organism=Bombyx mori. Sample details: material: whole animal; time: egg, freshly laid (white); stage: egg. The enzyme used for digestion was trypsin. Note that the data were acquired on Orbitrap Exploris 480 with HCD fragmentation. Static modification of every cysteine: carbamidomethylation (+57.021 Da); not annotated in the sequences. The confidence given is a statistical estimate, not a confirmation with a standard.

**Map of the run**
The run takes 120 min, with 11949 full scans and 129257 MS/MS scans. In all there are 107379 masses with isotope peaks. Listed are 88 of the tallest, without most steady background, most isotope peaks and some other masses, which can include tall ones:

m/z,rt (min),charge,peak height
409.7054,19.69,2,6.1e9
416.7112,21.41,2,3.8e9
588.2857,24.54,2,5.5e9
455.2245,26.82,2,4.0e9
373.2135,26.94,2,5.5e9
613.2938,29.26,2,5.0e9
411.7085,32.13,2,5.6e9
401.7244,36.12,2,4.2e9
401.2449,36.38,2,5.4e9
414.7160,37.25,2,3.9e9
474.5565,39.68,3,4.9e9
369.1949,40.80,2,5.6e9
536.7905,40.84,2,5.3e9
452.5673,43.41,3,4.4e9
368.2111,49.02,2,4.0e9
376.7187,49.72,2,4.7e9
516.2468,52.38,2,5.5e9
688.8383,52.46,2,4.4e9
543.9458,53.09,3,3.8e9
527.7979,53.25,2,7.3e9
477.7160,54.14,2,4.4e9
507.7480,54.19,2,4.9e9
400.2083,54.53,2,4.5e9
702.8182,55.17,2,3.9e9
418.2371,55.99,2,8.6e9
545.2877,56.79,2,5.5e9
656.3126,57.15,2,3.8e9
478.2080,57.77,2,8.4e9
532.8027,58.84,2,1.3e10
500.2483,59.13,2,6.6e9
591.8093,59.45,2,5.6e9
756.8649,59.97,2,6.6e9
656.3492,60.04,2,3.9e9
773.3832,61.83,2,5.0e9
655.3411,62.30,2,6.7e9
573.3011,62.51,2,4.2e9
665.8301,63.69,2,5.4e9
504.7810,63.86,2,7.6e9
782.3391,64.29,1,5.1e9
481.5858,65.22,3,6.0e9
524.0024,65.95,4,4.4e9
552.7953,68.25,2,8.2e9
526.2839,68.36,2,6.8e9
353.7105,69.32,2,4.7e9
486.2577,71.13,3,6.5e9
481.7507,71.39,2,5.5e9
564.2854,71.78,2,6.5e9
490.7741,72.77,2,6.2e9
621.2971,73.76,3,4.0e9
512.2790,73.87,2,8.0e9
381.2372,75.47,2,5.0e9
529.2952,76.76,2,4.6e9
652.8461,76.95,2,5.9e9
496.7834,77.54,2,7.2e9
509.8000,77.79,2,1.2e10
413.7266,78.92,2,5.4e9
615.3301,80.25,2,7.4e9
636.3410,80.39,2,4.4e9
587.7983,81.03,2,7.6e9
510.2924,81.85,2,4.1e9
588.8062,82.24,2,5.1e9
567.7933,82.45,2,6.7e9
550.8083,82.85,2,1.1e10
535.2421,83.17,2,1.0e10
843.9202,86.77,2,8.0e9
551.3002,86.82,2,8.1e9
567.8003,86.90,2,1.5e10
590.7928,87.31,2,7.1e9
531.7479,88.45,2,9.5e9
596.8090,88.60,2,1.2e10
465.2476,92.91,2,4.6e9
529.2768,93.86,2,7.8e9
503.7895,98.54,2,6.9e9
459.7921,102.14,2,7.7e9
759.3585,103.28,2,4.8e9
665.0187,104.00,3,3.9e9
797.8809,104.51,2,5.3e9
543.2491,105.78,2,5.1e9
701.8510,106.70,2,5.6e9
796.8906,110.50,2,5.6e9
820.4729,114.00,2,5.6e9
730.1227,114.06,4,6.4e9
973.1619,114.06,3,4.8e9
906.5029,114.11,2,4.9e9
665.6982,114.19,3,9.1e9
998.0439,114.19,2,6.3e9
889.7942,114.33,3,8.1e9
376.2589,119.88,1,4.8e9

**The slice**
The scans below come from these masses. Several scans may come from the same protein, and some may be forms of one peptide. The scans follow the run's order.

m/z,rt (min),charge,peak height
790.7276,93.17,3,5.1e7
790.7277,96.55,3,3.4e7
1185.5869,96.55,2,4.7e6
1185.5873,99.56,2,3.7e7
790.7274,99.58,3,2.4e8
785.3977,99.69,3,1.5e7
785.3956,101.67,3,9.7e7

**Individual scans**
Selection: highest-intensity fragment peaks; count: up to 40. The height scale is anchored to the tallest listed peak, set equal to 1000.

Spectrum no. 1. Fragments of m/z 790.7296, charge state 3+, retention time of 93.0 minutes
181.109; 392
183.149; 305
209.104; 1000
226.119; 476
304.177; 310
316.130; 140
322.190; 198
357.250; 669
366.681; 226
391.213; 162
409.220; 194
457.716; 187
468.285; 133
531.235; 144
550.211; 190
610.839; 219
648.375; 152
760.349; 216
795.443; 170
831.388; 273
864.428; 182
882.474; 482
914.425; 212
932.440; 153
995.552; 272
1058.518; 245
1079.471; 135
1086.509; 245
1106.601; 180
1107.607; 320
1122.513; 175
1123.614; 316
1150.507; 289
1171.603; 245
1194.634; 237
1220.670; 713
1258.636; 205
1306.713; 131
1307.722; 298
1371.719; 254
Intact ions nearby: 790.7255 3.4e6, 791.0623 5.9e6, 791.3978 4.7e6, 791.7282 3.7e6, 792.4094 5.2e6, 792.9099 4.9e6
Proposed peptides:
  MRDM(+15.99)PIATM(+15.99)APGALSFYQPLK (toss-up, 60%)
  M(+15.99)RDMPIATM(+15.99)APGALSFYQPLK (long shot, 35%)
Source protein: Vitellogenin (VG, Q27309)
Identified fragments for the first candidate:
181.109; 392 n/a
183.149; 305 n/a
209.104; 1000 n/a
226.119; 476 internal QP
304.177; 310 n/a
316.130; 140 n/a
322.190; 198 n/a
357.250; 669 y3+
366.681; 226 n/a
391.213; 162 n/a
409.220; 194 n/a
457.716; 187 b8-H2O++
468.285; 133 y4-NH3+
531.235; 144 b9-H2O++
550.211; 190 b4+
610.839; 219 y11++
648.375; 152 y5+
760.349; 216 b6+
795.443; 170 y6+
831.388; 273 b7+
864.428; 182 n/a
882.474; 482 y7+
914.425; 212 b8-H2O+
932.440; 153 b8+
995.552; 272 y8+
1058.518; 245 n/a
1079.471; 135 b9+
1086.509; 245 b10-CH4SO+
1106.601; 180 y10-NH3+
1107.607; 320 n/a
1122.513; 175 a10+
1123.614; 316 y10+
1150.507; 289 b10+
1171.603; 245 n/a
1194.634; 237 n/a
1220.670; 713 y11+
1258.636; 205 n/a
1306.713; 131 n/a
1307.722; 298 n/a
1371.719; 254 n/a

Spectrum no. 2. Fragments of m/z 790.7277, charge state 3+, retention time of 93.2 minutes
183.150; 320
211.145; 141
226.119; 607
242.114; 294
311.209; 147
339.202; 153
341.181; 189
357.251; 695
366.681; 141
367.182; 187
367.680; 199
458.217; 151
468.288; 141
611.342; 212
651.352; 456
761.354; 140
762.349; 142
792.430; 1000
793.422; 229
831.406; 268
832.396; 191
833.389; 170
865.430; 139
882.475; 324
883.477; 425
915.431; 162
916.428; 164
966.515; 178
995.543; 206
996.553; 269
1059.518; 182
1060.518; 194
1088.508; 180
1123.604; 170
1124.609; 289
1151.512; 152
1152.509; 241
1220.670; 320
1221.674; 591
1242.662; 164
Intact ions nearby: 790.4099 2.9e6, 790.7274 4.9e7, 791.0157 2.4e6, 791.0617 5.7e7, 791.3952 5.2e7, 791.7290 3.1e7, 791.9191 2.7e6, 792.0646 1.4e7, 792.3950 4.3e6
Proposed peptides:
  MRDM(+15.99)PIATM(+15.99)APGALSFYQPLK (toss-up, 50%)
  M(+15.99)RDMPIATM(+15.99)APGALSFYQPLK (long shot, 30%)
  M(+15.99)RDM(+15.99)PIATMAPGALSFYQPLK (long shot, 5%)
Source protein: Vitellogenin (VG, Q27309)
Identified fragments for the first candidate:
183.150; 320 n/a
211.145; 141 n/a
226.119; 607 n/a
242.114; 294 n/a
311.209; 147 n/a
339.202; 153 n/a
341.181; 189 n/a
357.251; 695 y3+
366.681; 141 n/a
367.182; 187 n/a
367.680; 199 n/a
458.217; 151 n/a
468.288; 141 y4-NH3+
611.342; 212 n/a
651.352; 456 n/a
761.354; 140 n/a
762.349; 142 n/a
792.430; 1000 n/a
793.422; 229 n/a
831.406; 268 n/a
832.396; 191 n/a
833.389; 170 n/a
865.430; 139 n/a
882.475; 324 y7+
883.477; 425 n/a
915.431; 162 n/a
916.428; 164 n/a
966.515; 178 n/a
995.543; 206 n/a
996.553; 269 n/a
1059.518; 182 n/a
1060.518; 194 n/a
1088.508; 180 n/a
1123.604; 170 y10+
1124.609; 289 n/a
1151.512; 152 n/a
1152.509; 241 n/a
1220.670; 320 y11+
1221.674; 591 n/a
1242.662; 164 n/a

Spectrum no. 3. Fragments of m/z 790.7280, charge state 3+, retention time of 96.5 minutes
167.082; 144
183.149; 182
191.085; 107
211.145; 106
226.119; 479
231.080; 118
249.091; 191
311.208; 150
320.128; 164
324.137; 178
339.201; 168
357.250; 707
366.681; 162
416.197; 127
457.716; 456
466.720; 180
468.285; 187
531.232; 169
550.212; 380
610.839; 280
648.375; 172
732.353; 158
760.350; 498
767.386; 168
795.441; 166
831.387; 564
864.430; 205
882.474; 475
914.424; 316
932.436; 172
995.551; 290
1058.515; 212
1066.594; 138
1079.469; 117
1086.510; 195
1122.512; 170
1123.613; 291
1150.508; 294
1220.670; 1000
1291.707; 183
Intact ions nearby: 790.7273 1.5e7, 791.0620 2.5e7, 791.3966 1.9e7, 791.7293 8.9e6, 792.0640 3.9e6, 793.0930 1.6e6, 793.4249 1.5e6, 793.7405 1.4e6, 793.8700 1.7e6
Proposed peptides:
  M(+15.99)RDMPIATM(+15.99)APGALSFYQPLK (toss-up, 55%)
  MRDM(+15.99)PIATM(+15.99)APGALSFYQPLK (toss-up, 40%)
Source protein: Vitellogenin (VG, Q27309)
Identified fragments for the first candidate:
167.082; 144 n/a
183.149; 182 internal PI-CO
191.085; 107 n/a
211.145; 106 internal PI
226.119; 479 internal QP
231.080; 118 internal TM(+15.99)-H2O
249.091; 191 internal TM(+15.99)
311.208; 150 n/a
320.128; 164 internal ATM(+15.99)
324.137; 178 b5++
339.201; 168 internal QPL
357.250; 707 y3+
366.681; 162 n/a
416.197; 127 b7++
457.716; 456 b8-H2O++
466.720; 180 b8++
468.285; 187 y4-NH3+
531.232; 169 b9-H2O++
550.212; 380 b4+
610.839; 280 y11++
648.375; 172 y5+
732.353; 158 a6+
760.350; 498 b6+
767.386; 168 b7-CH4SO+
795.441; 166 y6+
831.387; 564 b7+
864.430; 205 n/a
882.474; 475 y7+
914.424; 316 b8-H2O+
932.436; 172 b8+
995.551; 290 y8+
1058.515; 212 n/a
1066.594; 138 y9+
1079.469; 117 b9+
1086.510; 195 b10-CH4SO+
1122.512; 170 a10+
1123.613; 291 y10+
1150.508; 294 b10+
1220.670; 1000 y11+
1291.707; 183 y12+

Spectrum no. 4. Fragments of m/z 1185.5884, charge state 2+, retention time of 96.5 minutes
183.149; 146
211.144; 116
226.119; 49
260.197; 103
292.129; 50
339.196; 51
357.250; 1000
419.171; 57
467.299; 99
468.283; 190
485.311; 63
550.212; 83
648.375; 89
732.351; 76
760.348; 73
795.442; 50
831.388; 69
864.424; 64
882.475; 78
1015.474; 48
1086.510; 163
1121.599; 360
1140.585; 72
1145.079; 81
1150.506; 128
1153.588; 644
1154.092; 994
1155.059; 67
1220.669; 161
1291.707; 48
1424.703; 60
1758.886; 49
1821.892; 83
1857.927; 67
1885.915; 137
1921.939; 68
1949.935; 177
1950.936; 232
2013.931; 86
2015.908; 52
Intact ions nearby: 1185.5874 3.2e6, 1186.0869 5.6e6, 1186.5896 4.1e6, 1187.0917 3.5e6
Proposed peptides:
  M(+15.99)RDMPIATM(+15.99)APGALSFYQPLK (very likely, 95%)
Source protein: Vitellogenin (VG, Q27309)
Identified fragments:
183.149; 146 n/a
211.144; 116 n/a
226.119; 49 internal APG
260.197; 103 y2+
292.129; 50 n/a
339.196; 51 n/a
357.250; 1000 y3+
419.171; 57 b3+
467.299; 99 y4-H2O+
468.283; 190 y4-NH3+
485.311; 63 y4+
550.212; 83 b4+
648.375; 89 y5+
732.351; 76 a6+
760.348; 73 b6+
795.442; 50 y6+
831.388; 69 b7+
864.424; 64 n/a
882.475; 78 y7+
1015.474; 48 b9-CH4SO+
1086.510; 163 b10-CH4SO+
1121.599; 360 n/a
1140.585; 72 n/a
1145.079; 81 n/a
1150.506; 128 b10+
1153.588; 644 precursor-CH4SO++
1154.092; 994 precursor-CH4SO++ isotope
1155.059; 67 n/a
1220.669; 161 y11+
1291.707; 48 y12+
1424.703; 60 b14-CH4SO+
1758.886; 49 n/a
1821.892; 83 n/a
1857.927; 67 n/a
1885.915; 137 n/a
1921.939; 68 n/a
1949.935; 177 b18-CH4SO+
1950.936; 232 b18-CH4SO+ isotope
2013.931; 86 b18+
2015.908; 52 n/a

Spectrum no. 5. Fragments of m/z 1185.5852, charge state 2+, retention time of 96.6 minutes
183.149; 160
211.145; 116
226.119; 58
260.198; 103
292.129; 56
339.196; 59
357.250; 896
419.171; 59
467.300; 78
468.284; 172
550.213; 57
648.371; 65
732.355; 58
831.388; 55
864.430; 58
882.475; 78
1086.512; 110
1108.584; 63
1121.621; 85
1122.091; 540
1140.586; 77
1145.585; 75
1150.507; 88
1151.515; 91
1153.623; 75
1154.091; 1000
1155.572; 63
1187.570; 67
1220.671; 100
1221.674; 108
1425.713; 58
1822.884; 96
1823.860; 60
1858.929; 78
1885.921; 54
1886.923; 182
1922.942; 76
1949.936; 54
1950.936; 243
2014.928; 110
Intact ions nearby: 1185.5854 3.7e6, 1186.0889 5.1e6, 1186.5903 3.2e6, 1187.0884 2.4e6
The same precursor as scan 4 and at about the same time. The peaks in common include scan 4's b4+, b7+, b10+, y2+, y3+, y5+, y7+ and y11+.
Proposed peptides:
  M(+15.99)RDMPIATM(+15.99)APGALSFYQPLK (very likely, 85%)
  other (long shot, 15%)
Source protein: Vitellogenin (VG, Q27309)
Identified fragments:
183.149; 160 n/a
211.145; 116 n/a
226.119; 58 internal APG
260.198; 103 y2+
292.129; 56 n/a
339.196; 59 n/a
357.250; 896 y3+
419.171; 59 b3+
467.300; 78 y4-H2O+
468.284; 172 y4-NH3+
550.213; 57 b4+
648.371; 65 y5+
732.355; 58 n/a
831.388; 55 b7+
864.430; 58 n/a
882.475; 78 y7+
1086.512; 110 b10-CH4SO+
1108.584; 63 n/a
1121.621; 85 n/a
1122.091; 540 n/a
1140.586; 77 n/a
1145.585; 75 n/a
1150.507; 88 b10+
1151.515; 91 b10+ isotope
1153.623; 75 n/a
1154.091; 1000 n/a
1155.572; 63 n/a
1187.570; 67 n/a
1220.671; 100 y11+
1221.674; 108 y11+ isotope
1425.713; 58 n/a
1822.884; 96 n/a
1823.860; 60 n/a
1858.929; 78 n/a
1885.921; 54 n/a
1886.923; 182 n/a
1922.942; 76 n/a
1949.936; 54 b18-CH4SO+
1950.936; 243 n/a
2014.928; 110 n/a

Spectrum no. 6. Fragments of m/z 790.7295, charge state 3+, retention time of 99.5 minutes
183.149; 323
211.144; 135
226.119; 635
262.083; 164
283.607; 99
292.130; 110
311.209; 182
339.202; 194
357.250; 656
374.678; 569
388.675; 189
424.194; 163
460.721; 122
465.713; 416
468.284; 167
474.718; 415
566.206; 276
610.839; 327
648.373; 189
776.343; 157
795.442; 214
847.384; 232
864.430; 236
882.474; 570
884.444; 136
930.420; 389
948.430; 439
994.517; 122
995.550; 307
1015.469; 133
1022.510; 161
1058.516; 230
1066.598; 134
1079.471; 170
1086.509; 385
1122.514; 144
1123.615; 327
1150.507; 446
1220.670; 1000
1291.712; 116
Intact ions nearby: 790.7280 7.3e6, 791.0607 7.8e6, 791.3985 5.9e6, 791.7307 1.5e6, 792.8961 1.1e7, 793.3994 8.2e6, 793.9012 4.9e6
The same neutral mass as scan 4, in a different charge state, but 3 min later. A modification may sit on another residue here, which would move the fragments between the two sites. Recurring here: that scan's b10+, y3+, y5+, y6+, y7+, y11+ and y12+.
Proposed peptides:
  M(+15.99)RDM(+15.99)PIATMAPGALSFYQPLK (near certain, 99%)
Source protein: Vitellogenin (VG, Q27309)
Identified fragments:
183.149; 323 internal PI-CO
211.144; 135 internal PI
226.119; 635 internal QP
262.083; 164 n/a
283.607; 99 b4++
292.130; 110 internal YQ
311.209; 182 n/a
339.202; 194 internal QPL
357.250; 656 y3+
374.678; 569 n/a
388.675; 189 b6++
424.194; 163 b7++
460.721; 122 n/a
465.713; 416 b8-H2O++
468.284; 167 y4-NH3+
474.718; 415 b8++
566.206; 276 b4+
610.839; 327 y11++
648.373; 189 y5+
776.343; 157 b6+
795.442; 214 y6+
847.384; 232 b7+
864.430; 236 n/a
882.474; 570 y7+
884.444; 136 n/a
930.420; 389 b8-H2O+
948.430; 439 b8+
994.517; 122 n/a
995.550; 307 y8+
1015.469; 133 b9-CH4SO+
1022.510; 161 n/a
1058.516; 230 n/a
1066.598; 134 y9+
1079.471; 170 b9+
1086.509; 385 b10-CH4SO+
1122.514; 144 a10+
1123.615; 327 y10+
1150.507; 446 b10+
1220.670; 1000 y11+
1291.712; 116 y12+

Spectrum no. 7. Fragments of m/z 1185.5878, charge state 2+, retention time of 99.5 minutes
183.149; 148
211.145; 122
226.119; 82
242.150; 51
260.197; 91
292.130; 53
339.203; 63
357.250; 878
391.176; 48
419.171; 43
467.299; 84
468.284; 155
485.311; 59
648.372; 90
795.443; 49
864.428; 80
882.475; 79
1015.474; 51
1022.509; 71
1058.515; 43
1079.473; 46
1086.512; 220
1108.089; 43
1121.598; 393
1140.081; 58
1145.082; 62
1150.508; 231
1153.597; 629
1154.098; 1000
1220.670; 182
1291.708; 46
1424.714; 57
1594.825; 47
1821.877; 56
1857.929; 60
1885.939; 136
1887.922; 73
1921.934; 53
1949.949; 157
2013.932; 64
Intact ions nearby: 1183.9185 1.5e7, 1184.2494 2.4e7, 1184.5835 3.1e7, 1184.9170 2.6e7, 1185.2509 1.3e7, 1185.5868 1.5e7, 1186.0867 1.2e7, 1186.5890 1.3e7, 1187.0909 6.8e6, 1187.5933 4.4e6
Same precursor as scan 4, but 3 min later. A modification may sit on another residue here, which would move the fragments between the two sites. Recurring here: that scan's y2+, y3+, y4+, y5+, y6+, y7+, y11+ and y12+.
Proposed peptides:
  M(+15.99)RDM(+15.99)PIATMAPGALSFYQPLK (likely, 80%)
  M(+15.99)RDMPIATM(+15.99)APGALSFYQPLK (long shot, 20%)
Source protein: Vitellogenin (VG, Q27309)
Identified fragments for the first candidate:
183.149; 148 n/a
211.145; 122 n/a
226.119; 82 internal APG
242.150; 51 internal GAL
260.197; 91 y2+
292.130; 53 n/a
339.203; 63 internal QPL
357.250; 878 y3+
391.176; 48 a3+
419.171; 43 b3+
467.299; 84 y4-H2O+
468.284; 155 y4-NH3+
485.311; 59 y4+
648.372; 90 y5+
795.443; 49 y6+
864.428; 80 n/a
882.475; 79 y7+
1015.474; 51 b9-CH4SO+
1022.509; 71 n/a
1058.515; 43 n/a
1079.473; 46 b9+
1086.512; 220 b10-CH4SO+
1108.089; 43 n/a
1121.598; 393 n/a
1140.081; 58 n/a
1145.082; 62 n/a
1150.508; 231 b10+
1153.597; 629 precursor-CH4SO++
1154.098; 1000 precursor-CH4SO++ isotope
1220.670; 182 y11+
1291.708; 46 y12+
1424.714; 57 b14-CH4SO+
1594.825; 47 y15+
1821.877; 56 b17-CH4SO+
1857.929; 60 n/a
1885.939; 136 n/a
1887.922; 73 n/a
1921.934; 53 n/a
1949.949; 157 n/a
2013.932; 64 b18+

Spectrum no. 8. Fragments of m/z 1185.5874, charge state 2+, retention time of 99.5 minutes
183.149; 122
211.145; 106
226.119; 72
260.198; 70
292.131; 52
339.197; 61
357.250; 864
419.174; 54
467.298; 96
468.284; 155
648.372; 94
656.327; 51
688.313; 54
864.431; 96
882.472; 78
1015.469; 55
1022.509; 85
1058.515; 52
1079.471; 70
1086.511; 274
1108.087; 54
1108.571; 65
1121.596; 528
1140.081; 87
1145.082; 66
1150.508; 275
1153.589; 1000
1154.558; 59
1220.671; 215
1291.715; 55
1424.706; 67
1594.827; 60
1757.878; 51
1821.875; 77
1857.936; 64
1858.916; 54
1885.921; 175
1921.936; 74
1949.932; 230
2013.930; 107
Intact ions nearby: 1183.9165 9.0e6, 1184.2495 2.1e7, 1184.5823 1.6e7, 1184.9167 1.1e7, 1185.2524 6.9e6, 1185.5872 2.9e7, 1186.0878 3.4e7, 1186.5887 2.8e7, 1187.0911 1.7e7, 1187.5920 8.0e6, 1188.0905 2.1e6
The same precursor as scan 4, but 3 min later. A modification may sit on another residue here, which would move the fragments between the two sites. Shared peaks include that scan's b10+, b18+, y2+, y3+, y5+, y7+, y11+ and y12+.
Proposed peptides:
  M(+15.99)RDM(+15.99)PIATMAPGALSFYQPLK (likely, 75%)
  M(+15.99)RDMPIATM(+15.99)APGALSFYQPLK (long shot, 10%)
Source protein: Vitellogenin (VG, Q27309)
Identified fragments for the first candidate:
183.149; 122 n/a
211.145; 106 n/a
226.119; 72 internal APG
260.198; 70 y2+
292.131; 52 n/a
339.197; 61 n/a
357.250; 864 y3+
419.174; 54 b3+
467.298; 96 y4-H2O+
468.284; 155 y4-NH3+
648.372; 94 y5+
656.327; 51 n/a
688.313; 54 b13++
864.431; 96 n/a
882.472; 78 y7+
1015.469; 55 b9-CH4SO+
1022.509; 85 n/a
1058.515; 52 n/a
1079.471; 70 b9+
1086.511; 274 b10-CH4SO+
1108.087; 54 n/a
1108.571; 65 n/a
1121.596; 528 n/a
1140.081; 87 n/a
1145.082; 66 n/a
1150.508; 275 b10+
1153.589; 1000 precursor-CH4SO++
1154.558; 59 n/a
1220.671; 215 y11+
1291.715; 55 y12+
1424.706; 67 b14-CH4SO+
1594.827; 60 y15+
1757.878; 51 n/a
1821.875; 77 b17-CH4SO+
1857.936; 64 n/a
1858.916; 54 n/a
1885.921; 175 n/a
1921.936; 74 n/a
1949.932; 230 b18-CH4SO+
2013.930; 107 b18+

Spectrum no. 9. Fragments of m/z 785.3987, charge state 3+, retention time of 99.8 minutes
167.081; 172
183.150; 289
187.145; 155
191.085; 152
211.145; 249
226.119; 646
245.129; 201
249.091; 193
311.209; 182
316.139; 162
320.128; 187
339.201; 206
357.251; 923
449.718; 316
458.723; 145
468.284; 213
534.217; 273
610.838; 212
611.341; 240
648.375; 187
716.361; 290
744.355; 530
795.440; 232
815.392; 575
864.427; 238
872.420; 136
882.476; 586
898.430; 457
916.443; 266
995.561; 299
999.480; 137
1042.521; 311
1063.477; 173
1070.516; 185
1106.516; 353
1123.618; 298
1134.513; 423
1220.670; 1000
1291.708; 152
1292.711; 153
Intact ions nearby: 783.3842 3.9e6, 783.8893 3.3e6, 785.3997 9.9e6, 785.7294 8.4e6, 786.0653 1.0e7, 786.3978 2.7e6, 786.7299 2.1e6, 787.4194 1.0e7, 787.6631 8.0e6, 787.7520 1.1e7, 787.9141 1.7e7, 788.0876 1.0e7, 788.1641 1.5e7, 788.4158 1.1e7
Compared with scan 5, this peptide measures about 15.98 Da lighter. Shared peaks include that scan's y3+, y5+, y7+ and y11+. Shifted by that mass: that scan's b7+ to 815.392, b10+ to 1134.513.
Proposed peptides:
  MRDMPIATM(+15.99)APGALSFYQPLK (near certain, 99%)
Source protein: Vitellogenin (VG, Q27309)
Identified fragments:
167.081; 172 n/a
183.150; 289 internal PI-CO
187.145; 155 n/a
191.085; 152 n/a
211.145; 249 internal PI
226.119; 646 internal QP
245.129; 201 n/a
249.091; 193 internal TM(+15.99)
311.209; 182 n/a
316.139; 162 b5++
320.128; 187 internal ATM(+15.99)
339.201; 206 n/a
357.251; 923 y3+
449.718; 316 b8-H2O++
458.723; 145 b8++
468.284; 213 y4-NH3+
534.217; 273 b4+
610.838; 212 y11++
611.341; 240 y11++ isotope
648.375; 187 y5+
716.361; 290 a6+
744.355; 530 b6+
795.440; 232 y6+
815.392; 575 b7+
864.427; 238 n/a
872.420; 136 n/a
882.476; 586 y7+
898.430; 457 b8-H2O+
916.443; 266 b8+
995.561; 299 y8+
999.480; 137 b9-CH4SO+
1042.521; 311 n/a
1063.477; 173 b9+
1070.516; 185 b10-CH4SO+
1106.516; 353 a10+
1123.618; 298 y10+
1134.513; 423 b10+
1220.670; 1000 y11+
1291.708; 152 y12+
1292.711; 153 y12+ isotope

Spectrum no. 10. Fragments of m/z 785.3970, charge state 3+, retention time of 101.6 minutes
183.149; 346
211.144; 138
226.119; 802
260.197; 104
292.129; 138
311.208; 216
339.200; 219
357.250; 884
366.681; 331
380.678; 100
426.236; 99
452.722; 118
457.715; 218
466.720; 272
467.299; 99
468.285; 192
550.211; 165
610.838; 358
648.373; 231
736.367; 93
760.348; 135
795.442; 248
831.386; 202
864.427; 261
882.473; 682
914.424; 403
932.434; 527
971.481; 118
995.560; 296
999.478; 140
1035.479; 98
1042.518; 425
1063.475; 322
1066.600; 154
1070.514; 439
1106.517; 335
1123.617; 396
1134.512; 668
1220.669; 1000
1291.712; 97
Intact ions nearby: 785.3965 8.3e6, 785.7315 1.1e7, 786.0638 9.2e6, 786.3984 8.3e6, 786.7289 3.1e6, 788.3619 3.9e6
Same precursor as scan 9, but 2 min later. A modification may sit on another residue here, which would move the fragments between the two sites. Recurring here: scan 9's y5+, y6+, y7+, y8+, y10+, y11+, y11++ and y12+.
Proposed peptides:
  M(+15.99)RDMPIATMAPGALSFYQPLK (toss-up, 55%)
  MRDM(+15.99)PIATMAPGALSFYQPLK (toss-up, 45%)
Source protein: Vitellogenin (VG, Q27309)
Identified fragments for the first candidate:
183.149; 346 internal PI-CO
211.144; 138 internal PI
226.119; 802 internal QP
260.197; 104 y2+
292.129; 138 internal YQ
311.208; 216 n/a
339.200; 219 internal QPL
357.250; 884 y3+
366.681; 331 n/a
380.678; 100 b6++
426.236; 99 internal PGALS
452.722; 118 n/a
457.715; 218 b8-H2O++
466.720; 272 b8++
467.299; 99 y4-H2O+
468.285; 192 y4-NH3+
550.211; 165 b4+
610.838; 358 y11++
648.373; 231 y5+
736.367; 93 n/a
760.348; 135 b6+
795.442; 248 y6+
831.386; 202 b7+
864.427; 261 n/a
882.473; 682 y7+
914.424; 403 b8-H2O+
932.434; 527 b8+
971.481; 118 n/a
995.560; 296 y8+
999.478; 140 b18++
1035.479; 98 a9+
1042.518; 425 n/a
1063.475; 322 b9+
1066.600; 154 y9+
1070.514; 439 b10-CH4SO+
1106.517; 335 a10+
1123.617; 396 y10+
1134.512; 668 b10+
1220.669; 1000 y11+
1291.712; 97 y12+

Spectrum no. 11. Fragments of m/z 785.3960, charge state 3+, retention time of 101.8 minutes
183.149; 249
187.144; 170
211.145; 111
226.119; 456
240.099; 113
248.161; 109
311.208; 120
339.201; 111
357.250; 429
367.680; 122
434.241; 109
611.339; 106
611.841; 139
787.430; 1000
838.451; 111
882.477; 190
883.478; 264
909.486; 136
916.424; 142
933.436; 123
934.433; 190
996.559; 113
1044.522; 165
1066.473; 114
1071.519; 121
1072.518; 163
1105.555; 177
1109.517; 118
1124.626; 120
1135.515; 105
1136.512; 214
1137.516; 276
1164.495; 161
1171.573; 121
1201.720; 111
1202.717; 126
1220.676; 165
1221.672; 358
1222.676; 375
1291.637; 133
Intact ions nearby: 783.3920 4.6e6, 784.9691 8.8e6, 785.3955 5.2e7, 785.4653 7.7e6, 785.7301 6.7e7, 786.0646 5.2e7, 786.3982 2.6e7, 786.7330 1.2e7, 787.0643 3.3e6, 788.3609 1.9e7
Same precursor as scan 9, but 2 min later. Recurring here: scan 9's b8+, y3+, y7+ and y11+.
Proposed peptides:
  MRDMPIATM(+15.99)APGALSFYQPLK (toss-up, 55%)
  other (toss-up, 45%)
Source protein: Vitellogenin (VG, Q27309), if the peptide is right
Identified fragments:
183.149; 249 n/a
187.144; 170 n/a
211.145; 111 n/a
226.119; 456 n/a
240.099; 113 n/a
248.161; 109 n/a
311.208; 120 n/a
339.201; 111 n/a
357.250; 429 y3+
367.680; 122 n/a
434.241; 109 n/a
611.339; 106 n/a
611.841; 139 n/a
787.430; 1000 n/a
838.451; 111 n/a
882.477; 190 y7+
883.478; 264 n/a
909.486; 136 n/a
916.424; 142 b8+
933.436; 123 n/a
934.433; 190 n/a
996.559; 113 n/a
1044.522; 165 n/a
1066.473; 114 n/a
1071.519; 121 n/a
1072.518; 163 n/a
1105.555; 177 n/a
1109.517; 118 n/a
1124.626; 120 n/a
1135.515; 105 n/a
1136.512; 214 n/a
1137.516; 276 n/a
1164.495; 161 n/a
1171.573; 121 n/a
1201.720; 111 n/a
1202.717; 126 n/a
1220.676; 165 y11+
1221.672; 358 n/a
1222.676; 375 n/a
1291.637; 133 n/a

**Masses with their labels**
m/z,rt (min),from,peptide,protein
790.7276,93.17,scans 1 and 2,MRDM(+15.99)PIATM(+15.99)APGALSFYQPLK (site uncertain),VG
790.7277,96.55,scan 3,M(+15.99)RDMPIATM(+15.99)APGALSFYQPLK (site uncertain),VG
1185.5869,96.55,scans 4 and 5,M(+15.99)RDMPIATM(+15.99)APGALSFYQPLK,VG
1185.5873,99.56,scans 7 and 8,M(+15.99)RDM(+15.99)PIATMAPGALSFYQPLK (site uncertain),VG
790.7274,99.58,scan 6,M(+15.99)RDM(+15.99)PIATMAPGALSFYQPLK,VG
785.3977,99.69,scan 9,MRDMPIATM(+15.99)APGALSFYQPLK,VG
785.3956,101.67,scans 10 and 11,M(+15.99)RDMPIATMAPGALSFYQPLK (site uncertain),VG